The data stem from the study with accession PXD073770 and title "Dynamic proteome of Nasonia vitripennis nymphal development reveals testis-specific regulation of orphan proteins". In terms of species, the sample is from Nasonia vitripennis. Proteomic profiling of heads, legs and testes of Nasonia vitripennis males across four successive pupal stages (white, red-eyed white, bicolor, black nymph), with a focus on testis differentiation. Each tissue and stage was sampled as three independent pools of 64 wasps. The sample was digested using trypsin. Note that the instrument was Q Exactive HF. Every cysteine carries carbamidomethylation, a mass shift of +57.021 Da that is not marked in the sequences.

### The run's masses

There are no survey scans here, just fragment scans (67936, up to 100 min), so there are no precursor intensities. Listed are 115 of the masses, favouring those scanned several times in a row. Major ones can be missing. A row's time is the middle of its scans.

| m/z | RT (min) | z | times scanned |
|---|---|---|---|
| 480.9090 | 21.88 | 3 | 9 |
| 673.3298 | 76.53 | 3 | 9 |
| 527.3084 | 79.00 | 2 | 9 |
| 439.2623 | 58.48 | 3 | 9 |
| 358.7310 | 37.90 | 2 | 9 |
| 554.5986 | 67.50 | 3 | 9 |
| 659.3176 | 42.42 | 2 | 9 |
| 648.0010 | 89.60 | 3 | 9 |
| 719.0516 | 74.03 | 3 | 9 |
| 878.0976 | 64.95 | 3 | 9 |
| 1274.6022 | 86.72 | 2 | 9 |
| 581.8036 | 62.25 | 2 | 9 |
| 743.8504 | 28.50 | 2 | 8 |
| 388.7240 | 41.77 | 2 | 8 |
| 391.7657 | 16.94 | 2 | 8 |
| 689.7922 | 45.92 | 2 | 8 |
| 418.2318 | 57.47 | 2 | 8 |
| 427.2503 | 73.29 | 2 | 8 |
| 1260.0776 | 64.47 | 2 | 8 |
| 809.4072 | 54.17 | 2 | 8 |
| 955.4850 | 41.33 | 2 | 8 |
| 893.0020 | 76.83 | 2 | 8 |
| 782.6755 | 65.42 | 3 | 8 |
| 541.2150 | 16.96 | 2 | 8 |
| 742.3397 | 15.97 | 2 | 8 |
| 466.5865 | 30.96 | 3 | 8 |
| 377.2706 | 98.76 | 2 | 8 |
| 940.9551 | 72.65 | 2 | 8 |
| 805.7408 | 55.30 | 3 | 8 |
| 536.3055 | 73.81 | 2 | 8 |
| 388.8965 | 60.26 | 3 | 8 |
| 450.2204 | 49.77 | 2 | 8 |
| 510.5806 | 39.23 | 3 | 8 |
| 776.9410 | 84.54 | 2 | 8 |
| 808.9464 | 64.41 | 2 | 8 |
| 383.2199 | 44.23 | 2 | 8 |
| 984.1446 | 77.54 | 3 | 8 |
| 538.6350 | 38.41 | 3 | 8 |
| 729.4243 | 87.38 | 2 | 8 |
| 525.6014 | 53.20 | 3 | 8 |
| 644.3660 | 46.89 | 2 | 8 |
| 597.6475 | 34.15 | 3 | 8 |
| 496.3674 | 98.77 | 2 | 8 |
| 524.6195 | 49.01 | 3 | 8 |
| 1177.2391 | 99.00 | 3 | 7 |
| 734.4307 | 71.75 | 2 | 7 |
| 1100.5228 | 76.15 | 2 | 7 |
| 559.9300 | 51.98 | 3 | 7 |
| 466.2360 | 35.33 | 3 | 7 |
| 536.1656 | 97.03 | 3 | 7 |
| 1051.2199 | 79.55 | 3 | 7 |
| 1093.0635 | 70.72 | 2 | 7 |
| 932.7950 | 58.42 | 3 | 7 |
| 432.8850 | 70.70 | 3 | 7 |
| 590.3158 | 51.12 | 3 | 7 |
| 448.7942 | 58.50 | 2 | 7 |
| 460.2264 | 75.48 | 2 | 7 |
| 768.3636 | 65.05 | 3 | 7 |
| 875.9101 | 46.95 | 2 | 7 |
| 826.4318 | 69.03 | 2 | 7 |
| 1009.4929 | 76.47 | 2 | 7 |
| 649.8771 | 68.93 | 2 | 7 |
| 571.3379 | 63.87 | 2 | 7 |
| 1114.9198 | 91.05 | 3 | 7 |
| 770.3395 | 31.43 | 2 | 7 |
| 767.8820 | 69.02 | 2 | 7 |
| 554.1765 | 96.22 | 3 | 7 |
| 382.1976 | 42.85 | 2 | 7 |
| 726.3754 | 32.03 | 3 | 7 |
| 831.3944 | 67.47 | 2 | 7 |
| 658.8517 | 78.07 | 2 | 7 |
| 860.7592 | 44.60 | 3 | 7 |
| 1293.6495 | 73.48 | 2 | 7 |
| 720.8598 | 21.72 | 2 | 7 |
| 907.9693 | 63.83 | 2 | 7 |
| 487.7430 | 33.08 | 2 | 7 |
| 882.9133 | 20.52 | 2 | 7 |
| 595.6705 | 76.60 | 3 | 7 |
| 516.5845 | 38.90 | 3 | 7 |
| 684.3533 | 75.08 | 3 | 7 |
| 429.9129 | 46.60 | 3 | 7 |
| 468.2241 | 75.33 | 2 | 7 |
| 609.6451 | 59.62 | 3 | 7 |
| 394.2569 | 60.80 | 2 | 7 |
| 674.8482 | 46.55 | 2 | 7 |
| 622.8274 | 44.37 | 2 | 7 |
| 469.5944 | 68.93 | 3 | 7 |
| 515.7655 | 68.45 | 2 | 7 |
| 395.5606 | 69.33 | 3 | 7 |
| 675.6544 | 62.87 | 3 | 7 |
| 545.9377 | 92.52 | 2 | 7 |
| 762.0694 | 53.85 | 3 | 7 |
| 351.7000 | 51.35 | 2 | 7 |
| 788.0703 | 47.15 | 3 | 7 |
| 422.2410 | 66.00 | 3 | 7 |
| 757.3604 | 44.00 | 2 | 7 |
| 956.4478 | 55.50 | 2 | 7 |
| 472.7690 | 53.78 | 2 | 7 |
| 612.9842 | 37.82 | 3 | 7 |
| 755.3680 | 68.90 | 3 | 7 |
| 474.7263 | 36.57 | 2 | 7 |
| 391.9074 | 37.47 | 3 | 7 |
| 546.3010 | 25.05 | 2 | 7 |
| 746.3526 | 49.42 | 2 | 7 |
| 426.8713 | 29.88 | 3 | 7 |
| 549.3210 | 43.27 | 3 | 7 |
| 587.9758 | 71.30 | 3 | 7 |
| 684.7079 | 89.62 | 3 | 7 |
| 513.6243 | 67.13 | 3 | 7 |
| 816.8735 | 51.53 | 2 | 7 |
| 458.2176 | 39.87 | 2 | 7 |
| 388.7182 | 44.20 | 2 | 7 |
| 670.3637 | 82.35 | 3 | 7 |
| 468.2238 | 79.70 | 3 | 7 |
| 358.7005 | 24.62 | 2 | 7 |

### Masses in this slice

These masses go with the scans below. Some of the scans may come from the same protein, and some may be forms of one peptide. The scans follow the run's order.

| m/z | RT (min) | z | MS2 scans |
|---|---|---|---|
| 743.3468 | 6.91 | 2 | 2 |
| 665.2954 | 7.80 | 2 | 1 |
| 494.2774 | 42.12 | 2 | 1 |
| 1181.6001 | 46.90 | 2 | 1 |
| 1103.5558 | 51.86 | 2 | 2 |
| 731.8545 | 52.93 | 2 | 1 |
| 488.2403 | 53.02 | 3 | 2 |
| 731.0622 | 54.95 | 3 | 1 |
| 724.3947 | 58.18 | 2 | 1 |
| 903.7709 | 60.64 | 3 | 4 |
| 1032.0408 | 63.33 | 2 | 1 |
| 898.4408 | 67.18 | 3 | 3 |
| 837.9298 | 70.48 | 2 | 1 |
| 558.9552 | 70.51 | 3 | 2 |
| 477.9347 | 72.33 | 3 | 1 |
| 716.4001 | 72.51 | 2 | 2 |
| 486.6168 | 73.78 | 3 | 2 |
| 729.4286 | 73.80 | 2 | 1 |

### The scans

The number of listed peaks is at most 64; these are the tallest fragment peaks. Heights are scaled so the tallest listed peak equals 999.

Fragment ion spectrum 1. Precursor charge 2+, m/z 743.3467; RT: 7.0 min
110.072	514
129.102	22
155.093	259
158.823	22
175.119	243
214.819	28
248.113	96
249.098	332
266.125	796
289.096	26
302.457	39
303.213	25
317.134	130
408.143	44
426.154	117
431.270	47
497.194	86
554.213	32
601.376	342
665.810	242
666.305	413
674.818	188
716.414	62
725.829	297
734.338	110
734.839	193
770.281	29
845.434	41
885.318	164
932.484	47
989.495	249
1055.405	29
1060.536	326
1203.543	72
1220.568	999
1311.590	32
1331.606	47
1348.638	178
Rank 1: HQCAGSEDAVQKR [secure, 99%]
Annotated peaks:
m/z 1220.568: y11
m/z 266.125: b2
m/z 110.072: immonium H
m/z 666.305: y12-NH3^2+
m/z 601.376: y5
m/z 249.098: b2-NH3
m/z 1060.536: y10
m/z 989.495: y9
m/z 175.119: y1
m/z 665.810: y12-H2O^2+
m/z 734.839: p-NH3^2+
m/z 674.818: y12^2+
m/z 1348.638: y12
m/z 885.318: b8
m/z 426.154: b3
m/z 734.338: p-H2O^2+
m/z 248.113: b2-H2O
m/z 497.194: b4
m/z 1203.543: y11-NH3
m/z 716.414: y6
m/z 932.484: y8
m/z 431.270: y3
m/z 1331.606: y12-NH3
m/z 408.143: b3-H2O
m/z 845.434: y7
m/z 554.213: b5
m/z 1311.590: b12
m/z 770.281: b7
m/z 1055.405: b10
m/z 289.096: int QC
m/z 303.213: y2

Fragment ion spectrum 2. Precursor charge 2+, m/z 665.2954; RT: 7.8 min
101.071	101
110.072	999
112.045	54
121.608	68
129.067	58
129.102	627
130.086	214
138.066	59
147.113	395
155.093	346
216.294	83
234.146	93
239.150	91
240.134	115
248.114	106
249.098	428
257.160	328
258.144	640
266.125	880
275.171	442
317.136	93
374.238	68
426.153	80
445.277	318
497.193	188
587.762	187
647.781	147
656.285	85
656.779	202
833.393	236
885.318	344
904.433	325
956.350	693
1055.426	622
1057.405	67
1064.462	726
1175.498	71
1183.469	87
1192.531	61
Relative to scan 1, the neutral mass is about 156.10 Da lighter. Recurring here: that scan's b2, b3, b4, b8 and b10. Shifted by that mass: scan 1's y2 to 147.113 (y1 here), y3 to 275.171 (y2 here), y5 to 445.277 (y4 here), y9 to 833.393 (y8 here), y10 to 904.433 (y9 here).
Rank 1: HQCAGSEDAVQK [secure, 99%]
Annotated peaks:
m/z 110.072: immonium H
m/z 266.125: b2
m/z 1064.462: y10
m/z 956.350: b9
m/z 258.144: y2-NH3
m/z 129.102: y1-H2O
m/z 1055.426: b10
m/z 275.171: y2
m/z 249.098: b2-NH3
m/z 147.113: y1
m/z 885.318: b8
m/z 257.160: y2-H2O
m/z 904.433: y9
m/z 445.277: y4
m/z 833.393: y8
m/z 130.086: y1-NH3
m/z 656.779: p-NH3^2+
m/z 497.193: b4
m/z 587.762: y11-H2O^2+
m/z 248.114: b2-H2O
m/z 101.071: immonium Q
m/z 1183.469: b11
m/z 656.285: p-H2O^2+
m/z 426.153: b3
m/z 1175.498: y11-NH3
m/z 374.238: y3
m/z 1192.531: y11
m/z 129.067: int AG

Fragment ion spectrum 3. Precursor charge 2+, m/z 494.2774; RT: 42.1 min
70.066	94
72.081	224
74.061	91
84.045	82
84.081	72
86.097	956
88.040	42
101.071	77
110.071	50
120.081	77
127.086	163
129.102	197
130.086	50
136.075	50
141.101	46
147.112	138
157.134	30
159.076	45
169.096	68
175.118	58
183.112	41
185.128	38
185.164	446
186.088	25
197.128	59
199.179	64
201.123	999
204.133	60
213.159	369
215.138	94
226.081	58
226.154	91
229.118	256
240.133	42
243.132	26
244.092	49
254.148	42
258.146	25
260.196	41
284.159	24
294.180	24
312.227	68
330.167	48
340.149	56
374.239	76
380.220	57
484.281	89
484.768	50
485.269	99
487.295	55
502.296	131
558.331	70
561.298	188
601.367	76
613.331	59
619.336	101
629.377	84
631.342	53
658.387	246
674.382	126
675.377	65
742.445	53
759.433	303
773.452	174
Rank 1: DLTGVQNLK [secure, 99%]
Annotated peaks:
m/z 201.123: a2
m/z 86.097: immonium L/I
m/z 759.433: y7
m/z 229.118: b2
m/z 658.387: y6
m/z 72.081: immonium V
m/z 129.102: y1-H2O
m/z 147.112: y1
m/z 502.296: y4
m/z 485.269: p-H2O^2+
m/z 215.138: int LT
m/z 74.061: immonium T
m/z 84.045: immonium Q-NH3
m/z 101.071: immonium Q
m/z 374.239: y3
m/z 601.367: y5
m/z 84.081: immonium K-NH3
m/z 197.128: int LT-H2O
m/z 380.220: y7^2+
m/z 130.086: y1-NH3
m/z 330.167: b3
m/z 159.076: int TG
m/z 88.040: a1
m/z 240.133: int TGV-H2O
m/z 260.196: y2
m/z 258.146: int TGV
Apparently also in the isolation window: IVVLGSGGVGK/2 at m/z 493.31, with y2 204.133, b2 213.159, b3 312.227, y7 561.298, y8 674.382, y9 773.452

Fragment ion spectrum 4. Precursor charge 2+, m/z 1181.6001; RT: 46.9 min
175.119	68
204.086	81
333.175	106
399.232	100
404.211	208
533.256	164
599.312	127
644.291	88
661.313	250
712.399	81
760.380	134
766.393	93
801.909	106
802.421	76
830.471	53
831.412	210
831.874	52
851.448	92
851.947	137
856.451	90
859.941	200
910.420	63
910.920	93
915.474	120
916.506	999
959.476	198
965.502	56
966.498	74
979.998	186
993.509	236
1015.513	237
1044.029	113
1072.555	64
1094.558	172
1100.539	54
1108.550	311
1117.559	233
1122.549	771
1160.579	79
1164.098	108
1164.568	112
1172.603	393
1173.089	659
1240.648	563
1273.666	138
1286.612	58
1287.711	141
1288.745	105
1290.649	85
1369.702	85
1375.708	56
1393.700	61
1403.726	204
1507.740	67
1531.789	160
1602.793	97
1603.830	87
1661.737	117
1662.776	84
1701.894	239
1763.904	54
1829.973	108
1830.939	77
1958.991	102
Rank 1: RLEAELGSHEPAIQAVQEAGEK [secure, 99%]
Annotated peaks:
m/z 1122.549: b10
m/z 1173.089: p-NH3^2+
m/z 1240.648: y12
m/z 1172.603: p-H2O^2+
m/z 1108.550: b21^2+
m/z 661.313: y6
m/z 1701.894: b16
m/z 1015.513: b19^2+
m/z 993.509: b9
m/z 831.412: y8
m/z 404.211: y4
m/z 1403.726: b13
m/z 959.476: y9
m/z 979.998: b18^2+
m/z 1094.558: y21-H2O^2+
m/z 533.256: y5
m/z 1531.789: b14
m/z 851.947: b16^2+ isotope
m/z 760.380: y7
m/z 599.312: b5
m/z 915.474: b17^2+
m/z 1044.029: b20^2+
m/z 1829.973: b17
m/z 333.175: y3
m/z 801.909: b15^2+
m/z 1958.991: b18
m/z 399.232: b3
m/z 1602.793: b15
m/z 766.393: b14^2+
m/z 851.448: b16^2+
m/z 856.451: b8
m/z 644.291: y6-NH3
m/z 1369.702: y13
m/z 1290.649: b12
m/z 712.399: b6
m/z 1072.555: y10
m/z 1763.904: y17

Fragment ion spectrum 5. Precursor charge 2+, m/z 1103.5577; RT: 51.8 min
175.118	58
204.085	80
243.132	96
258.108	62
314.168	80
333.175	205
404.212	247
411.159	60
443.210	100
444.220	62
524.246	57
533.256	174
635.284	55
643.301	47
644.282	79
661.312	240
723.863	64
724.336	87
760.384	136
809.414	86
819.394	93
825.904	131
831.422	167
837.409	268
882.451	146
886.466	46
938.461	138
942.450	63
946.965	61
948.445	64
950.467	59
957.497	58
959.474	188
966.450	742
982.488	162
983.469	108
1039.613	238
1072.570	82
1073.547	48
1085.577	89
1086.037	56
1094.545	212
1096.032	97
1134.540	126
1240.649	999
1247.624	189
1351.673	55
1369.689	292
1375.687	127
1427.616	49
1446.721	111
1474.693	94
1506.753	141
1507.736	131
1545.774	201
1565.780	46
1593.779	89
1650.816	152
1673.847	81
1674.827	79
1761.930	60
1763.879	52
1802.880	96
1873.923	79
Compared with scan 4, this peptide measures about 156.08 Da lighter. Recurring here: that scan's y6, y7, y8, y9, y10, y12, y13 and y17. Moved by the same mass: scan 4's b9 to 837.409 (b8 here), b10 to 966.450 (b9 here), b12 to 1134.540 (b11 here), b13 to 1247.624 (b12 here), b14 to 1375.687 (b13 here).
Rank 1: LEAELGSHEPAIQAVQEAGEK [secure, 99%]
Annotated peaks:
m/z 1240.649: y12
m/z 966.450: b9
m/z 1369.689: y13
m/z 837.409: b8
m/z 404.212: y4
m/z 661.312: y6
m/z 1094.545: p-H2O^2+
m/z 333.175: y3
m/z 1545.774: b15
m/z 1247.624: b12
m/z 959.474: y9
m/z 533.256: y5
m/z 831.422: y8
m/z 982.488: y19^2+
m/z 1650.816: y16
m/z 882.451: y17^2+
m/z 1506.753: y14
m/z 938.461: y18-NH3^2+
m/z 760.384: y7
m/z 825.904: y16^2+
m/z 1375.687: b13
m/z 1134.540: b11
m/z 1446.721: b14
m/z 443.210: b4
m/z 1802.880: b17
m/z 243.132: b2
m/z 819.394: b8-H2O
m/z 1593.779: y15
m/z 809.414: a8
m/z 1072.570: y10
m/z 1673.847: b16
m/z 314.168: b3
m/z 644.282: y6-NH3
m/z 1873.923: b18
m/z 948.445: b9-H2O
m/z 723.863: b14^2+
m/z 942.450: y9-NH3
m/z 258.108: int QE
m/z 946.965: y18^2+
m/z 411.159: int GSHE
m/z 1351.673: y13-H2O
m/z 1763.879: y17
m/z 643.301: y6-H2O

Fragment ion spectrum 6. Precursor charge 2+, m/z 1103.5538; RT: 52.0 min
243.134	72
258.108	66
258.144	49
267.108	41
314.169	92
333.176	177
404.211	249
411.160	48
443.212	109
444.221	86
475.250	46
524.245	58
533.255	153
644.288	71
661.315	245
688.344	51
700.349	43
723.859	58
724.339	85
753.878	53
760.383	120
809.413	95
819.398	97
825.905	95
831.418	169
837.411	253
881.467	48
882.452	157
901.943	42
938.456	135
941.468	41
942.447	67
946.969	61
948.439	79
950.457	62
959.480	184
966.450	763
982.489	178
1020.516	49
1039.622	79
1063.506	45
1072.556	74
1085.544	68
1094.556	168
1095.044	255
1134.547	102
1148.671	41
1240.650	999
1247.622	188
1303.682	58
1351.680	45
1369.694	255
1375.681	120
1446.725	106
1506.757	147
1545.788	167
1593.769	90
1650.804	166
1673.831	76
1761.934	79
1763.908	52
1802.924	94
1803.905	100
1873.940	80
The same precursor as scan 5 and at about the same time. Recurring here: that scan's y14, y15, y16, y16^2+, y17, y17^2+, y18^2+ and y19^2+.
Rank 1: LEAELGSHEPAIQAVQEAGEK [secure, 99%]
Annotated peaks:
m/z 1240.650: y12
m/z 966.450: b9
m/z 1369.694: y13
m/z 1095.044: p-NH3^2+
m/z 837.411: b8
m/z 404.211: y4
m/z 661.315: y6
m/z 1247.622: b12
m/z 959.480: y9
m/z 982.489: y19^2+
m/z 333.176: y3
m/z 831.418: y8
m/z 1094.556: p-H2O^2+
m/z 1545.788: b15
m/z 1650.804: y16
m/z 882.452: y17^2+
m/z 533.255: y5
m/z 1506.757: y14
m/z 938.456: y18-NH3^2+
m/z 1375.681: b13
m/z 760.383: y7
m/z 443.212: b4
m/z 1446.725: b14
m/z 1134.547: b11
m/z 819.398: b8-H2O
m/z 809.413: a8
m/z 825.905: y16^2+
m/z 314.169: b3
m/z 1593.769: y15
m/z 1873.940: b18
m/z 948.439: b9-H2O
m/z 1673.831: b16
m/z 1072.556: y10
m/z 243.134: b2
m/z 644.288: y6-NH3
m/z 942.447: y9-NH3
m/z 258.108: int QE
m/z 946.969: y18^2+
m/z 723.859: b14^2+
m/z 753.878: y14^2+
m/z 1763.908: y17
m/z 688.344: b13^2+
m/z 258.144: y2-H2O
m/z 411.160: int GSHE
m/z 1351.680: y13-H2O
m/z 1063.506: b10
m/z 700.349: b7
m/z 901.943: b17^2+
m/z 267.108: int HE
m/z 941.468: y9-H2O

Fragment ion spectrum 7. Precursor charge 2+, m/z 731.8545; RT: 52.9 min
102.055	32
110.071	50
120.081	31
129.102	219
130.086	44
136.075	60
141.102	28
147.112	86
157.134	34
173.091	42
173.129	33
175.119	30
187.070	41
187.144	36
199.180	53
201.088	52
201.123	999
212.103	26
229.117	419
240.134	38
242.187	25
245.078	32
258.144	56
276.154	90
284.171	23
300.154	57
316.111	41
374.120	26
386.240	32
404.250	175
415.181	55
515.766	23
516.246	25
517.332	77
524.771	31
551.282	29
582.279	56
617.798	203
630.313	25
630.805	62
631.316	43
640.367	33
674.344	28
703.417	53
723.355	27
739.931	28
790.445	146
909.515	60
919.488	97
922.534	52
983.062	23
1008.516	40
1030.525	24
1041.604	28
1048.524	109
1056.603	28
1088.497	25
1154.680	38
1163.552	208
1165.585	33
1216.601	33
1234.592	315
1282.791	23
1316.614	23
Rank 1: DIADEESWIKEK [secure, 99%]
Annotated peaks:
m/z 201.123: a2
m/z 229.117: b2
m/z 1234.592: y10
m/z 129.102: y1-H2O
m/z 1163.552: y9
m/z 617.798: y10^2+
m/z 404.250: y3
m/z 790.445: y6
m/z 1048.524: y8
m/z 919.488: y7
m/z 276.154: y2
m/z 147.112: y1
m/z 517.332: y4
m/z 300.154: b3
m/z 258.144: y2-H2O
m/z 582.279: y9^2+
m/z 415.181: b4
m/z 703.417: y5
m/z 130.086: y1-NH3
m/z 316.111: int ADE
m/z 187.070: int AD
m/z 102.055: immonium E
m/z 245.078: int DE
m/z 386.240: y3-H2O
m/z 524.771: y8^2+
m/z 674.344: y11^2+
m/z 374.120: int DEE
m/z 516.246: int ESWI
m/z 242.187: int IK
m/z 1030.525: y8-H2O
m/z 515.766: y8-H2O^2+

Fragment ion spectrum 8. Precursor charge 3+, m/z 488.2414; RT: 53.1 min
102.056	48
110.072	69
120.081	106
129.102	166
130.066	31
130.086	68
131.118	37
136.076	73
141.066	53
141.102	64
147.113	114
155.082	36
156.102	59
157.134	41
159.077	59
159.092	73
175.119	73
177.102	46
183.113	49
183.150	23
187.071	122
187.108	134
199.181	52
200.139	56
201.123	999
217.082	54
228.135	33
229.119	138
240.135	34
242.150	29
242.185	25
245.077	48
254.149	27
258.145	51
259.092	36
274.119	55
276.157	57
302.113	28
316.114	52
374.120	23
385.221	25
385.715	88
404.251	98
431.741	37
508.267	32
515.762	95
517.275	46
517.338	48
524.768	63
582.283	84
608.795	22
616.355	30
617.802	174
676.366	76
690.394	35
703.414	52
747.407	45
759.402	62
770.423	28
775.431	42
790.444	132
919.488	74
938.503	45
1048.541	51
Same neutral mass as scan 7, at another charge and at about the same time. Shared peaks include that scan's y4, y5, y6, y7, y8, y8^2+, y9^2+ and y10^2+.
Rank 1: DIADEESWIKEK [secure, 99%]
Annotated peaks:
m/z 201.123: a2
m/z 617.802: y10^2+
m/z 129.102: y1-H2O
m/z 229.119: b2
m/z 790.444: y6
m/z 187.071: int AD
m/z 147.113: y1
m/z 404.251: y3
m/z 515.762: y8-H2O^2+
m/z 582.283: y9^2+
m/z 919.488: y7
m/z 159.092: immonium W
m/z 130.086: y1-NH3
m/z 524.768: y8^2+
m/z 159.077: int AD-CO
m/z 276.157: y2
m/z 274.119: int SW
m/z 217.082: int ES
m/z 703.414: y5
m/z 316.114: int ADE
m/z 258.145: y2-H2O
m/z 1048.541: y8
m/z 517.338: y4
m/z 102.056: immonium E
m/z 245.077: int DE
m/z 259.092: int EE
m/z 130.066: y2-NH3^2+
m/z 242.185: int IK
m/z 374.120: int DEE
m/z 608.795: y10-H2O^2+

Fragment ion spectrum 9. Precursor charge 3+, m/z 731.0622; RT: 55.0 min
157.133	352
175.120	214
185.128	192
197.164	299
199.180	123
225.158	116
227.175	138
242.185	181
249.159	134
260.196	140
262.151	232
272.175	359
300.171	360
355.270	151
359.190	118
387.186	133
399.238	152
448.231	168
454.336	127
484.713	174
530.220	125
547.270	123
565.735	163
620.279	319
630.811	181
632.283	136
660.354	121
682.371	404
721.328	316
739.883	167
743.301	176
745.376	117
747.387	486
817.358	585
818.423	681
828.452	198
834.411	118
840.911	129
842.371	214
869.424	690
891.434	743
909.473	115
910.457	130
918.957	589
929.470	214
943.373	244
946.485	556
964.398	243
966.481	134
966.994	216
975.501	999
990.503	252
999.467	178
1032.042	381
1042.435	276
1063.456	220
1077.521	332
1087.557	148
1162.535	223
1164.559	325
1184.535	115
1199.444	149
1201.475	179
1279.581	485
Rank 1: KLLVGSDDYGRDLTGVQNLK [probable, 90%]
Annotated peaks:
m/z 975.501: y18^2+
m/z 869.424: y16^2+
m/z 918.957: y17^2+
m/z 682.371: y12^2+
m/z 1032.042: y19^2+
m/z 966.994: y18-NH3^2+
m/z 828.452: b8
m/z 242.185: b2
m/z 739.883: y13^2+
m/z 355.270: b3
m/z 260.196: y2
m/z 387.186: int DLTG
m/z 840.911: y15^2+
m/z 454.336: b4
m/z 225.158: b2-NH3
m/z 909.473: b17^2+

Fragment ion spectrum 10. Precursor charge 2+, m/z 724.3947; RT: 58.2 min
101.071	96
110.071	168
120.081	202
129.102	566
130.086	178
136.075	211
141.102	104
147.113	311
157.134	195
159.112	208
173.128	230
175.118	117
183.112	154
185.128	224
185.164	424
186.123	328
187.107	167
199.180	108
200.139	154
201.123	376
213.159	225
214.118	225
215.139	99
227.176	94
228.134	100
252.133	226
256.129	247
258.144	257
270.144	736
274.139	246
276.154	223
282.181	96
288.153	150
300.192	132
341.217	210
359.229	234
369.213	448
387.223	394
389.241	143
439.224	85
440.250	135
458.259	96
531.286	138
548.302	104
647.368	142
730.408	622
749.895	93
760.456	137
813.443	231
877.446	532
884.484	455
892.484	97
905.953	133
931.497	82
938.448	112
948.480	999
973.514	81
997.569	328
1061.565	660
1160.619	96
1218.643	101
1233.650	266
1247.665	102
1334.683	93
Rank 1: ISSVLAM(ox)GGNLIEK [secure, 99%]
Annotated peaks:
m/z 948.480: y9
m/z 270.144: b3-H2O
m/z 1061.565: y10
m/z 730.408: y7
m/z 129.102: y1-H2O
m/z 877.446: y8
m/z 884.484: y9-CH4SO
m/z 369.213: b4-H2O
m/z 185.164: int VL-CO
m/z 387.223: b4
m/z 201.123: b2
m/z 997.569: y10-CH4SO
m/z 147.113: y1
m/z 258.144: y2-H2O
m/z 256.129: int SSV-H2O
m/z 274.139: int SSV
m/z 359.229: a4
m/z 813.443: y8-CH4SO
m/z 173.128: a2
m/z 213.159: int VL
m/z 185.128: int LA
m/z 276.154: y2
m/z 341.217: int NLI
m/z 159.112: int SV-CO
m/z 157.134: int LA-CO
m/z 130.086: y1-NH3
m/z 187.107: int SV
m/z 200.139: int NL-CO
m/z 183.112: b2-H2O
m/z 288.153: b3
m/z 389.241: y3
m/z 531.286: y10^2+
m/z 300.192: int SVL
m/z 199.180: int LI-CO
m/z 1247.665: y12
m/z 228.134: int NL
m/z 282.181: int SVL-H2O
m/z 227.176: int LI
m/z 439.224: y8^2+

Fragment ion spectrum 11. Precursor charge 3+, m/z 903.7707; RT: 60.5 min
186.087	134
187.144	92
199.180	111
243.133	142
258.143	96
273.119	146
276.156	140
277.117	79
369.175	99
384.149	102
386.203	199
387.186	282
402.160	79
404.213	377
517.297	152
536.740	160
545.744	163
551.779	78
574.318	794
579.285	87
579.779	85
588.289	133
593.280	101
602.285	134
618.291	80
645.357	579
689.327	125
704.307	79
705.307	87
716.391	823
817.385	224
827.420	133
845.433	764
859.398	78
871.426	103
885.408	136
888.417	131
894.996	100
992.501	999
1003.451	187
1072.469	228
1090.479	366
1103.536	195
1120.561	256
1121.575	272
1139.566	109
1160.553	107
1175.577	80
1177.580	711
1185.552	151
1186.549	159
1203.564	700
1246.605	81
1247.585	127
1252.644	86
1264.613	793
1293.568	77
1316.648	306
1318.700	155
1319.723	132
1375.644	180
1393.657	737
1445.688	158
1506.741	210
Rank 1: IKDM(ox)NAQADSLIESGQFEAAGIQEK [secure, 99%]
Annotated peaks:
m/z 992.501: y9
m/z 716.391: y7
m/z 574.318: y5
m/z 1264.613: y12
m/z 845.433: y8
m/z 1393.657: y13
m/z 1177.580: y11
m/z 1203.564: b11
m/z 645.357: y6
m/z 404.213: y3
m/z 1090.479: b10
m/z 1316.648: b12
m/z 387.186: y3-NH3
m/z 1120.561: y10
m/z 1072.469: b10-H2O
m/z 817.385: b7
m/z 1506.741: y14
m/z 386.203: y3-H2O
m/z 1103.536: y21^2+
m/z 1003.451: b9
m/z 1375.644: y13-H2O
m/z 545.744: b10^2+
m/z 536.740: b10-H2O^2+
m/z 1186.549: b11-H2O isotope
m/z 1445.688: b13
m/z 517.297: y4
m/z 1185.552: b11-H2O
m/z 273.119: int SGQ
m/z 243.133: int IE
m/z 276.156: y2
m/z 602.285: b11^2+
m/z 186.087: int NA
m/z 827.420: y8-H2O
m/z 888.417: b8
m/z 1247.585: y12-NH3
m/z 689.327: b6
m/z 1139.566: b11-CH4SO
m/z 1160.553: y11-NH3
m/z 593.280: b11-H2O^2+
m/z 258.143: y2-H2O
m/z 1252.644: b12-CH4SO
m/z 1246.605: y12-H2O
m/z 618.291: b5
m/z 1175.577: a11
m/z 277.117: int FE
m/z 402.160: int QADS
m/z 859.398: b16^2+
m/z 551.779: y10-H2O^2+

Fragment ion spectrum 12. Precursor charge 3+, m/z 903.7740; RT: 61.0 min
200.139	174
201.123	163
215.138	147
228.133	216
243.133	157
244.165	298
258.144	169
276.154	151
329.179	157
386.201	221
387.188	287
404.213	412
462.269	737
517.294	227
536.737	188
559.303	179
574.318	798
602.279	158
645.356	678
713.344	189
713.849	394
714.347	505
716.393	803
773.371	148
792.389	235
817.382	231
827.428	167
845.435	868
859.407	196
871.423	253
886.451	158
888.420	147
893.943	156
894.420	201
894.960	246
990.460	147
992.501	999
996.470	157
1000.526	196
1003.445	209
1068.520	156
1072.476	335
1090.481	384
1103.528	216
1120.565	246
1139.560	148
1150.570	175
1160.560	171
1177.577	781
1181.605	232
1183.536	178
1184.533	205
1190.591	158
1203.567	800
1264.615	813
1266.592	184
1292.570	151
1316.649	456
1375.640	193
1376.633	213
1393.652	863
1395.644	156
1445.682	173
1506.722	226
Same precursor as scan 11 and at about the same time. Shared peaks include scan 11's y8, y9, y10, y11, y12, y13, y14 and y21^2+.
Rank 1: IKDM(ox)NAQADSLIESGQFEAAGIQEK [secure, 99%]
Annotated peaks:
m/z 992.501: y9
m/z 845.435: y8
m/z 1393.652: y13
m/z 1264.615: y12
m/z 716.393: y7
m/z 1203.567: b11
m/z 574.318: y5
m/z 1177.577: y11
m/z 645.356: y6
m/z 714.347: b13-H2O^2+
m/z 1316.649: b12
m/z 404.213: y3
m/z 1090.481: b10
m/z 1072.476: b10-H2O
m/z 387.188: y3-NH3
m/z 1120.565: y10
m/z 817.382: b7
m/z 517.294: y4
m/z 1506.722: y14
m/z 386.201: y3-H2O
m/z 1103.528: y21^2+
m/z 1376.633: y13-NH3
m/z 1003.445: b9
m/z 859.407: b16^2+
m/z 1375.640: y13-H2O
m/z 536.737: b10-H2O^2+
m/z 1445.682: b13
m/z 1160.560: y11-NH3
m/z 258.144: y2-H2O
m/z 827.428: y8-H2O
m/z 201.123: int SL
m/z 602.279: b11^2+
m/z 243.133: int IE
m/z 276.154: y2
m/z 1139.560: b11-CH4SO
m/z 888.420: b8
m/z 215.138: int IE-CO

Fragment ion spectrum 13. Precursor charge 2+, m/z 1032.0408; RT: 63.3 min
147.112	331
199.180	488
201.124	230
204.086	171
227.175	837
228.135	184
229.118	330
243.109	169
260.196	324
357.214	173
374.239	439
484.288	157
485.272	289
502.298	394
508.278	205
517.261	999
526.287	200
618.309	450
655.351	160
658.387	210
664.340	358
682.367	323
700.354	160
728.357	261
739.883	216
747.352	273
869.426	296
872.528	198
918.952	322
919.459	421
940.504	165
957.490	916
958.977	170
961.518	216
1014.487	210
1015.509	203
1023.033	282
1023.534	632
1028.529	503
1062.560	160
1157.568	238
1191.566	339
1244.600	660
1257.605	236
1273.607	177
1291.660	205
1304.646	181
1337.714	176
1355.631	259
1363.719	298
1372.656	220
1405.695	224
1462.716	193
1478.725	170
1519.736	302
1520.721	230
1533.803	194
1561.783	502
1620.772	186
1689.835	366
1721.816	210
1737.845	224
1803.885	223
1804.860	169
Against scan 9, the neutral mass is about 128.10 Da lighter. The peaks in common include scan 9's y2, y12^2+, y13^2+, y16^2+ and y17^2+. Moved by the same mass: scan 9's b3 to 227.175 (b2 here), b8 to 700.354 (b7 here).
Rank 1: LLVGSDDYGRDLTGVQNLK [secure, 99%]
Annotated peaks:
m/z 227.175: b2
m/z 1023.534: p-NH3^2+
m/z 1561.783: b15
m/z 199.180: a2
m/z 374.239: y3
m/z 919.459: y17^2+ isotope
m/z 502.298: y4
m/z 1689.835: b16
m/z 1191.566: b11
m/z 147.112: y1
m/z 260.196: y2
m/z 682.367: y12^2+
m/z 918.952: y17^2+
m/z 1363.719: y12
m/z 869.426: y16^2+
m/z 485.272: y4-NH3
m/z 1023.033: p-H2O^2+
m/z 1737.845: y16
m/z 1405.695: b13
m/z 1803.885: b17
m/z 739.883: y13^2+
m/z 658.387: y6
m/z 872.528: y8
m/z 1462.716: b14
m/z 228.135: int VQ
m/z 1304.646: b12
m/z 357.214: y3-NH3
m/z 243.109: int QN
m/z 700.354: b7
m/z 484.288: y4-H2O
Apparently also in the isolation window: EVITTFQSEAPIETPESGK/2 at m/z 1032.01, with b2 229.118, y5 517.261, y6 618.309, y7 747.352, y9 957.490, y10 1028.529, y11 1157.568, y12 1244.600, y13 1372.656, y15 1620.772, y16 1721.816

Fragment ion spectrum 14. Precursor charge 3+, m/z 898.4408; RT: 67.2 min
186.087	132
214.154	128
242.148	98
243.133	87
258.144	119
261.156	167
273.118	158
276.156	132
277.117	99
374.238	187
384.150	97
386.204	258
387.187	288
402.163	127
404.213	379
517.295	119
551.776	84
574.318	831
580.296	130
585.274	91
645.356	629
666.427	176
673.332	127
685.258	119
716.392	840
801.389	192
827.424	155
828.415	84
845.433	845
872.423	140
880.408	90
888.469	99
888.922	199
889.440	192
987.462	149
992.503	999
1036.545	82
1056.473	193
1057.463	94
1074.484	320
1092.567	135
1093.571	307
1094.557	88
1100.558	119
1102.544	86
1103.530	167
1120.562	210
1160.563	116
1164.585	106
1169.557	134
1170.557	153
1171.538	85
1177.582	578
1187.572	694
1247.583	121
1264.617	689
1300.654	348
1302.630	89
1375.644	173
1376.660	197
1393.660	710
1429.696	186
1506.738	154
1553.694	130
Against scan 11, this peptide measures about 15.99 Da lighter. Shared peaks include scan 11's y8, y9, y10, y11, y12, y13, y14 and y21^2+. Shifted by that mass: scan 11's b6 to 673.332, b7 to 801.389, b8 to 872.423, b9 to 987.462, b10 to 1074.484.
Rank 1: IKDMNAQADSLIESGQFEAAGIQEK [secure, 99%]
Annotated peaks:
m/z 992.503: y9
m/z 845.433: y8
m/z 716.392: y7
m/z 574.318: y5
m/z 1393.660: y13
m/z 1187.572: b11
m/z 1264.617: y12
m/z 645.356: y6
m/z 1177.582: y11
m/z 404.213: y3
m/z 1300.654: b12
m/z 1074.484: b10
m/z 387.187: y3-NH3
m/z 386.204: y3-H2O
m/z 1120.562: y10
m/z 1056.473: b10-H2O
m/z 801.389: b7
m/z 1429.696: b13
m/z 1375.644: y13-H2O
m/z 1103.530: y21^2+
m/z 273.118: int SGQ
m/z 827.424: y8-H2O
m/z 1506.738: y14
m/z 1170.557: b11-H2O isotope
m/z 987.462: b9
m/z 872.423: b8
m/z 1169.557: b11-H2O
m/z 276.156: y2
m/z 186.087: int NA
m/z 214.154: int IQ-CO
m/z 402.163: int QADS
m/z 673.332: b6
m/z 1247.583: y12-NH3
m/z 258.144: y2-H2O
m/z 517.295: y4
m/z 1160.563: y11-NH3
m/z 277.117: int FE
m/z 242.148: int IQ
m/z 1057.463: b10-NH3
m/z 585.274: b5-NH3
m/z 243.133: int IE
m/z 1102.544: y10-H2O
m/z 828.415: y8-NH3
m/z 551.776: y10-H2O^2+

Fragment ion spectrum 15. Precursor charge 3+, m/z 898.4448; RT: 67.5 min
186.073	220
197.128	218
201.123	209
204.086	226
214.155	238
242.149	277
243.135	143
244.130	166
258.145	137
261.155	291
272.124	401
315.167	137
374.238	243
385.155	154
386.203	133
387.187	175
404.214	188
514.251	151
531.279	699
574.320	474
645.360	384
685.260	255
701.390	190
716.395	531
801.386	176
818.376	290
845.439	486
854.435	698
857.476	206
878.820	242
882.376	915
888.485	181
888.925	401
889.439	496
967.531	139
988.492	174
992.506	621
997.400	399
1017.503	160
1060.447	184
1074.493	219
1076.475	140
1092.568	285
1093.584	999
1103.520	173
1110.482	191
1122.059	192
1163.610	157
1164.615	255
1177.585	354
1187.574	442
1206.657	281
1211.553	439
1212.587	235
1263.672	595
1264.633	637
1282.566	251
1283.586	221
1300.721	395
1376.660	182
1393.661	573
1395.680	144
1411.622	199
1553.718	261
The same precursor as scan 14 and at about the same time. Shared peaks include that scan's y5, y6, y7, y8, y9, y11, y12 and y13.
Rank 1: IKDMNAQADSLIESGQFEAAGIQEK [secure, 99%]
Annotated peaks:
m/z 1264.633: y12
m/z 992.506: y9
m/z 1393.661: y13
m/z 716.395: y7
m/z 845.439: y8
m/z 574.320: y5
m/z 1187.574: b11
m/z 272.124: int EAA
m/z 645.360: y6
m/z 1177.585: y11
m/z 242.149: int AGI
m/z 1074.493: b10
m/z 404.214: y3
m/z 801.386: b7
m/z 387.187: y3-NH3
m/z 258.145: y2-H2O
m/z 386.203: y3-H2O

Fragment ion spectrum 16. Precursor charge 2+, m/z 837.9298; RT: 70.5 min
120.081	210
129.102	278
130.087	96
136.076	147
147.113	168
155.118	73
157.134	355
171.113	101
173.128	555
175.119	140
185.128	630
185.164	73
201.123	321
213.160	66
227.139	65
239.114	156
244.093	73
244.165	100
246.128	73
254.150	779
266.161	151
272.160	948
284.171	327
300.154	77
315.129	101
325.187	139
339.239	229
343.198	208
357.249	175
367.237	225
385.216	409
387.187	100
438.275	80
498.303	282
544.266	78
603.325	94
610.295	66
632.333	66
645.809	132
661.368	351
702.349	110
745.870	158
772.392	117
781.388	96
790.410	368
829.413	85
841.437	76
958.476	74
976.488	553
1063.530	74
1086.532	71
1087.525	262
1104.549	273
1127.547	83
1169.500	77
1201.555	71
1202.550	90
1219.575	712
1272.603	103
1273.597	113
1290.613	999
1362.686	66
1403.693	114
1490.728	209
Rank 1: LASIADQWEYLTHK [secure, 99%]
Annotated peaks:
m/z 272.160: b3
m/z 254.150: b3-H2O
m/z 1219.575: y9
m/z 185.128: b2
m/z 173.128: int SI-CO
m/z 976.488: y7
m/z 385.216: y3
m/z 790.410: y6
m/z 157.134: a2
m/z 661.368: y5
m/z 284.171: y2
m/z 201.123: int SI
m/z 498.303: y4
m/z 129.102: y1-H2O
m/z 1104.549: y8
m/z 1087.525: y8-NH3
m/z 367.237: b4-H2O
m/z 1490.728: y12
m/z 343.198: int ASIA
m/z 147.113: y1
m/z 745.870: y12^2+
m/z 239.114: int TH
m/z 266.161: y2-H2O
m/z 136.076: immonium Y
m/z 645.809: y10^2+
m/z 772.392: y6-H2O
m/z 1403.693: y11
m/z 702.349: y11^2+
m/z 315.129: int ADQ
m/z 244.165: a3
m/z 387.187: int SIAD
m/z 130.087: y1-NH3
m/z 781.388: y13^2+
m/z 1202.550: y9-NH3
m/z 829.413: p-NH3^2+
m/z 438.275: b5-H2O
m/z 544.266: y8-NH3^2+
m/z 300.154: int IAD
m/z 958.476: y7-H2O
m/z 244.093: int DQ
m/z 1201.555: y9-H2O
m/z 1086.532: y8-H2O
m/z 610.295: y9^2+

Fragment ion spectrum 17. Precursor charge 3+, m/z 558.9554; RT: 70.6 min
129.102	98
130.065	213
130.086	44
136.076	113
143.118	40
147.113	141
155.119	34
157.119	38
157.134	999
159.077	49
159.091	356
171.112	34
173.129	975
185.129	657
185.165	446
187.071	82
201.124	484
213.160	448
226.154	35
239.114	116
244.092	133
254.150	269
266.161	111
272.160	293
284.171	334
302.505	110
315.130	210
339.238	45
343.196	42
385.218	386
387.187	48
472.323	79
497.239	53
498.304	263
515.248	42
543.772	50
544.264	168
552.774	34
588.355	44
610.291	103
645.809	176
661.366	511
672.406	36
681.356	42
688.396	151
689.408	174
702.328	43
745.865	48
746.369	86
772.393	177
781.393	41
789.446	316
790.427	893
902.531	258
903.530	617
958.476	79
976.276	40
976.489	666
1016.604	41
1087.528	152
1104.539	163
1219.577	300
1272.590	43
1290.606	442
Same neutral mass as scan 16, in a different charge state and at about the same time. The peaks in common include that scan's y5, y7, y8, y9, y9^2+, y10^2+, y12^2+ and y13^2+.
Rank 1: LASIADQWEYLTHK [secure, 99%]
Annotated peaks:
m/z 157.134: a2
m/z 173.129: int SI-CO
m/z 976.489: y7
m/z 185.129: b2
m/z 661.366: y5
m/z 201.124: int SI
m/z 1290.606: y10
m/z 385.218: y3
m/z 159.091: immonium W
m/z 284.171: y2
m/z 1219.577: y9
m/z 272.160: b3
m/z 254.150: b3-H2O
m/z 498.304: y4
m/z 315.130: int ADQ
m/z 772.393: y6-H2O
m/z 645.809: y10^2+
m/z 544.264: y8-NH3^2+
m/z 1104.539: y8
m/z 1087.528: y8-NH3
m/z 147.113: y1
m/z 244.092: int DQ
m/z 239.114: int TH
m/z 136.076: immonium Y
m/z 266.161: y2-H2O
m/z 610.291: y9^2+
m/z 129.102: y1-H2O
m/z 746.369: y12^2+ isotope
m/z 187.071: int AD
m/z 958.476: y7-H2O
m/z 543.772: y8-H2O^2+
m/z 159.077: int AS
m/z 745.865: y12^2+
m/z 387.187: int SIAD
m/z 130.086: y1-NH3
m/z 1272.590: y10-H2O
m/z 343.196: int ASIA
m/z 681.356: b7-H2O
m/z 781.393: y13^2+
m/z 552.774: y8^2+
Apparently also in the isolation window: VLITTDLLAR/2 at m/z 557.85, with b2 213.160, y4 472.323, y6 688.396, y7 789.446, y8 902.531

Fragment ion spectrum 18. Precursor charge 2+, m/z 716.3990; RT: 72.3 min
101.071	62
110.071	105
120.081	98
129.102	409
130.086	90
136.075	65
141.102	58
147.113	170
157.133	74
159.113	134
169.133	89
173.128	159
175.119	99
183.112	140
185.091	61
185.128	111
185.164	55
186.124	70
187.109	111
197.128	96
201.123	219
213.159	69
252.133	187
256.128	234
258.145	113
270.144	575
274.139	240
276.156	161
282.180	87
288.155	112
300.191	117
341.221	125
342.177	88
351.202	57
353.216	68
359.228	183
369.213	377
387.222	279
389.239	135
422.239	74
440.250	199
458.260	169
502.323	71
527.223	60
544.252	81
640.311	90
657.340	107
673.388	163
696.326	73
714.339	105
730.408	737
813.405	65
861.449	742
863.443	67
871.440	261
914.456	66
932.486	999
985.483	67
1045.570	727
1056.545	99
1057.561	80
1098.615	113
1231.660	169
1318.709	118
Compared with scan 10, the neutral mass is about 15.99 Da lighter. The peaks in common include scan 10's b2, b3, b4, y1, y2, y3 and y7. Moved by the same mass: scan 10's y8 to 861.449, y9 to 932.486, y10 to 1045.570, y12 to 1231.660.
Rank 1: ISSVLAMGGNLIEK [secure, 99%]
Annotated peaks:
m/z 932.486: y9
m/z 861.449: y8
m/z 730.408: y7
m/z 1045.570: y10
m/z 270.144: b3-H2O
m/z 129.102: y1-H2O
m/z 369.213: b4-H2O
m/z 387.222: b4
m/z 274.139: int SSV
m/z 256.128: int SSV-H2O
m/z 201.123: b2
m/z 359.228: a4
m/z 147.113: y1
m/z 1231.660: y12
m/z 673.388: y6
m/z 276.156: y2
m/z 173.128: a2
m/z 183.112: b2-H2O
m/z 389.239: y3
m/z 159.113: int SV-CO
m/z 341.221: int NLI
m/z 1318.709: y13
m/z 300.191: int SVL
m/z 258.145: y2-H2O
m/z 288.155: b3
m/z 185.128: int LA
m/z 187.109: int SV
m/z 130.086: y1-NH3
m/z 342.177: int GGNL
m/z 282.180: int SVL-H2O
m/z 157.133: int LA-CO
m/z 502.323: y4
m/z 213.159: int VL
m/z 185.164: int VL-CO

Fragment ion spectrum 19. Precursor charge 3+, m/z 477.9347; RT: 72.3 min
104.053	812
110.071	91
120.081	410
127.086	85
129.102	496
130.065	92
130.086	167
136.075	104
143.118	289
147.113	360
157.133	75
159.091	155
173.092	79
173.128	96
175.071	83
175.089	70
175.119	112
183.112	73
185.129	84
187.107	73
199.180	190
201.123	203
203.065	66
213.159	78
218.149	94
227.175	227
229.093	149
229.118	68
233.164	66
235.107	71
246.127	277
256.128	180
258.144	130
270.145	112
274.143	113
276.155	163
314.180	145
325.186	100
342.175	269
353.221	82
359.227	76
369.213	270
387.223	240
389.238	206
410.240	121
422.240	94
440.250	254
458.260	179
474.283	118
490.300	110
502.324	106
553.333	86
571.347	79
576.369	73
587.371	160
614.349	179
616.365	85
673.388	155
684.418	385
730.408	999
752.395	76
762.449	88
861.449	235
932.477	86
Same neutral mass as scan 18, in a different charge state and at about the same time. The peaks in common include that scan's b4, y1, y2, y3, y4, y6, y7 and y8.
Rank 1: ISSVLAMGGNLIEK [secure, 99%]
Annotated peaks:
m/z 730.408: y7
m/z 104.053: immonium M
m/z 129.102: y1-H2O
m/z 147.113: y1
m/z 369.213: b4-H2O
m/z 342.175: int GGNL
m/z 387.223: b4
m/z 861.449: y8
m/z 227.175: int LI
m/z 389.238: y3
m/z 201.123: b2
m/z 199.180: int LI-CO
m/z 130.086: y1-NH3
m/z 276.155: y2
m/z 673.388: y6
m/z 229.093: int GGN
m/z 258.144: y2-H2O
m/z 270.145: b3-H2O
m/z 502.324: y4
m/z 173.128: a2
m/z 553.333: b6-H2O
m/z 616.365: y5
m/z 185.129: int LA
m/z 175.071: int SS
m/z 571.347: b6
m/z 213.159: int VL
m/z 359.227: a4
m/z 157.133: int LA-CO
m/z 183.112: b2-H2O
m/z 187.107: int SV

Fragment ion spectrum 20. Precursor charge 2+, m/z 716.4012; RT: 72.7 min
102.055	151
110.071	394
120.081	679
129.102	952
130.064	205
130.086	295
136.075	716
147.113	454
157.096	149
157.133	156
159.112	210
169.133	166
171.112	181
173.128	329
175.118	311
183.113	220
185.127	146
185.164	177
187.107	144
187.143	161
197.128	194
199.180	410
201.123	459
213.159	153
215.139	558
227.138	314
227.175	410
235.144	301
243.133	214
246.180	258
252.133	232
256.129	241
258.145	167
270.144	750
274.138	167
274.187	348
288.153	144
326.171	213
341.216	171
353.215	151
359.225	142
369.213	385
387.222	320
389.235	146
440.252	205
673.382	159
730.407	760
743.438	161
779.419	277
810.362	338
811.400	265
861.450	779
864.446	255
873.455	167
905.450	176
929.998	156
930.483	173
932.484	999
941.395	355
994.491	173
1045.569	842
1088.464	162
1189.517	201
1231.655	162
The same precursor as scan 18 and at about the same time. Recurring here: that scan's y1, y3, y6, y7, y8, y9, y10 and y12.
Rank 1: ISSVLAMGGNLIEK [probable, 90%]
Annotated peaks:
m/z 932.484: y9
m/z 129.102: y1-H2O
m/z 1045.569: y10
m/z 861.450: y8
m/z 730.407: y7
m/z 270.144: b3-H2O
m/z 201.123: b2
m/z 147.113: y1
m/z 369.213: b4-H2O
m/z 173.128: a2
m/z 387.222: b4
m/z 130.086: y1-NH3
m/z 256.129: int SSV-H2O
m/z 183.113: b2-H2O
m/z 341.216: int NLI
m/z 258.145: y2-H2O
m/z 274.138: int SSV
m/z 1231.655: y12
m/z 673.382: y6
m/z 102.055: immonium E
m/z 389.235: y3
m/z 288.153: b3
m/z 359.225: a4

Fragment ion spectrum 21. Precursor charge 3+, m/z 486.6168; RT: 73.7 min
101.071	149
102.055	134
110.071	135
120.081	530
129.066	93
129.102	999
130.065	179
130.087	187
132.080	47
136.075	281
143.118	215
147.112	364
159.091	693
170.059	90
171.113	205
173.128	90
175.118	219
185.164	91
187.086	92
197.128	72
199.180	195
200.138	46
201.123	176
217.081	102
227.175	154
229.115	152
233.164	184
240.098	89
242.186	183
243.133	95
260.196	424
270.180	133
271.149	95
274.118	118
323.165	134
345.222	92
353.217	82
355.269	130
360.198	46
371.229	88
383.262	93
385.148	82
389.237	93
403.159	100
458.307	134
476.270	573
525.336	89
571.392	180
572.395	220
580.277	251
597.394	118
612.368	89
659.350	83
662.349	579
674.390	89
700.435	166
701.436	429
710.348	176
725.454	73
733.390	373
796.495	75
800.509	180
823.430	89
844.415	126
Rank 1: LKLLEQAWSELK [secure, 99%]
Annotated peaks:
m/z 129.102: y1-H2O
m/z 159.091: immonium W
m/z 662.349: y5
m/z 476.270: y4
m/z 260.196: y2
m/z 733.390: y6
m/z 147.112: y1
m/z 130.087: y1-NH3
m/z 242.186: b2
m/z 101.071: immonium Q
m/z 102.055: immonium E
m/z 323.165: y5-NH3^2+
m/z 355.269: b3
m/z 844.415: y7-NH3
m/z 597.394: b5
m/z 403.159: int WSE
m/z 389.237: y3
m/z 371.229: y3-H2O
m/z 385.148: int WSE-H2O
m/z 796.495: b7
m/z 725.454: b6
Apparently also in the isolation window: GLVELIVAR/2 at m/z 485.31, with b2 171.113, y1 175.118, b3 270.180, y3 345.222, y4 458.307, y5 571.392, y6 700.435

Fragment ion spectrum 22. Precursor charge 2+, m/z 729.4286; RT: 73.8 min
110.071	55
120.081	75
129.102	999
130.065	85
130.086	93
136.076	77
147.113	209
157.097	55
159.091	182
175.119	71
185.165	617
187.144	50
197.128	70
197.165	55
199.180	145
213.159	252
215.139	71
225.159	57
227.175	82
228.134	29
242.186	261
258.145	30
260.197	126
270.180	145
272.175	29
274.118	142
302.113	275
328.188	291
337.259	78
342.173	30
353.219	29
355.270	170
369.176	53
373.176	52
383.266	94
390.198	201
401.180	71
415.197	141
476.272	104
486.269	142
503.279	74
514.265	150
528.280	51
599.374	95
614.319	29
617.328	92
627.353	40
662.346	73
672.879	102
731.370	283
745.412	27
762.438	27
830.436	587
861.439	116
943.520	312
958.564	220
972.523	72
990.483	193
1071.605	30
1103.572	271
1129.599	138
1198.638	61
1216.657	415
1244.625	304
The same neutral mass as scan 21, at another charge and at about the same time. Shared peaks include that scan's b2, b3, y1, y2, y4 and y5.
Rank 1: LKLLEQAWSELK [probable, 90%]
Annotated peaks:
m/z 129.102: y1-H2O
m/z 1216.657: y10
m/z 1103.572: y9
m/z 242.186: b2
m/z 147.113: y1
m/z 990.483: y8
m/z 159.091: immonium W
m/z 355.270: b3
m/z 260.197: y2
m/z 861.439: y7
m/z 476.272: y4
m/z 672.879: y11^2+
m/z 130.086: y1-NH3
m/z 337.259: b3-H2O
m/z 662.346: y5
m/z 1198.638: b10
m/z 225.159: b2-NH3
Apparently also in the isolation window: LVDWIVNNINEK/2 at m/z 728.89, with b2 213.159, b3 328.188, y3 390.198, y4 503.279, b4 514.265, y5 617.328, b5 627.353, y6 731.370, y7 830.436, y8 943.520, y9 1129.599, y10 1244.625

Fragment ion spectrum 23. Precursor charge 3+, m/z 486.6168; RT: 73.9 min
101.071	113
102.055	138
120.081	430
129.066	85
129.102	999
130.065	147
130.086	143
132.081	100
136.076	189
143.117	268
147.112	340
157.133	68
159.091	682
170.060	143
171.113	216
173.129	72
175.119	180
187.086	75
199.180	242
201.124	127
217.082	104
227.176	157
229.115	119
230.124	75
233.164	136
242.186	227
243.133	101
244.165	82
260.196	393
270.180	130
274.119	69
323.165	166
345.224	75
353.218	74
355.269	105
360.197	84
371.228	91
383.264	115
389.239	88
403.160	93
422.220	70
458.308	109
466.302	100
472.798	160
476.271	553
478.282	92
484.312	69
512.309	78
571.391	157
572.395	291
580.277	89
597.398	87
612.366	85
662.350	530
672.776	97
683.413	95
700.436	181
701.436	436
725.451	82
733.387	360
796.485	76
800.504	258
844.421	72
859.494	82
The same precursor as scan 21 and at about the same time. Recurring here: that scan's b6, b7, y1, y2, y3, y4, y5 and y6.
Rank 1: LKLLEQAWSELK [secure, 98%]
Annotated peaks:
m/z 129.102: y1-H2O
m/z 159.091: immonium W
m/z 476.271: y4
m/z 662.350: y5
m/z 260.196: y2
m/z 733.387: y6
m/z 147.112: y1
m/z 242.186: b2
m/z 323.165: y5-NH3^2+
m/z 130.086: y1-NH3
m/z 102.055: immonium E
m/z 101.071: immonium Q
m/z 355.269: b3
m/z 403.160: int WSE
m/z 371.228: y3-H2O
m/z 389.239: y3
m/z 597.398: b5
m/z 725.451: b6
m/z 796.485: b7
m/z 230.124: y4-NH3^2+
m/z 844.421: y7-NH3
m/z 422.220: y7-H2O^2+
m/z 484.312: int KLLE
Apparently also in the isolation window: GLVELIVAR/2 at m/z 485.31, with b2 171.113, y1 175.119, b3 270.180, y3 345.224, y4 458.308, b5 512.309, y5 571.391, y6 700.436

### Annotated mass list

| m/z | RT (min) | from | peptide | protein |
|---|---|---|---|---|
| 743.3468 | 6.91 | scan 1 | HQCAGSEDAVQKR | Spectrin alpha chain (A0A7M7IPM5) |
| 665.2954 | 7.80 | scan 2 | HQCAGSEDAVQK | Spectrin alpha chain (A0A7M7IPM5) |
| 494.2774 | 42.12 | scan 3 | DLTGVQNLK | Spectrin alpha chain (A0A7M7IPM5) |
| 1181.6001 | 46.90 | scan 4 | RLEAELGSHEPAIQAVQEAGEK | Spectrin alpha chain (A0A7M7IPM5) |
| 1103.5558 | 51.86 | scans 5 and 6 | LEAELGSHEPAIQAVQEAGEK | Spectrin alpha chain (A0A7M7IPM5) |
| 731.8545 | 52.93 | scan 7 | DIADEESWIKEK | Spectrin alpha chain (A0A7M7IPM5) |
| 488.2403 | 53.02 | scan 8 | DIADEESWIKEK | Spectrin alpha chain (A0A7M7IPM5) |
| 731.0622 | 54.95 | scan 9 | KLLVGSDDYGRDLTGVQNLK | Spectrin alpha chain (A0A7M7IPM5) |
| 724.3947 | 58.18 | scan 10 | ISSVLAM(ox)GGNLIEK | Spectrin alpha chain (A0A7M7IPM5) |
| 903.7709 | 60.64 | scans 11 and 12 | IKDM(ox)NAQADSLIESGQFEAAGIQEK | Spectrin alpha chain (A0A7M7IPM5) |
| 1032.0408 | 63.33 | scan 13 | LLVGSDDYGRDLTGVQNLK | Spectrin alpha chain (A0A7M7IPM5) |
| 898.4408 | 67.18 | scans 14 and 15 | IKDMNAQADSLIESGQFEAAGIQEK | Spectrin alpha chain (A0A7M7IPM5) |
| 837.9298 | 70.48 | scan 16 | LASIADQWEYLTHK | Spectrin alpha chain (A0A7M7IPM5) |
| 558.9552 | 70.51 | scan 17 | LASIADQWEYLTHK | Spectrin alpha chain (A0A7M7IPM5) |
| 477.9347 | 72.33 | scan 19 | ISSVLAMGGNLIEK | Spectrin alpha chain (A0A7M7IPM5) |
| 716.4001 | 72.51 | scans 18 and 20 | ISSVLAMGGNLIEK | Spectrin alpha chain (A0A7M7IPM5) |
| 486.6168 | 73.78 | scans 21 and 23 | LKLLEQAWSELK | Spectrin alpha chain (A0A7M7IPM5) |
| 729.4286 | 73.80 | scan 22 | LKLLEQAWSELK | Spectrin alpha chain (A0A7M7IPM5) |

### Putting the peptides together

- Scans 1, 2, 3, 4, 5, 6, 7, 8, 9, 10, 11, 12, 13, 14, 15, 16, 17, 18, 19, 20, 21, 22 and 23: 12 peptides of Spectrin alpha chain (A0A7M7IPM5). These scans cover residues 1575-1615, 1683-1707, 1741-1772, 1777-1798 and 1814-1825 of its 2436 residues.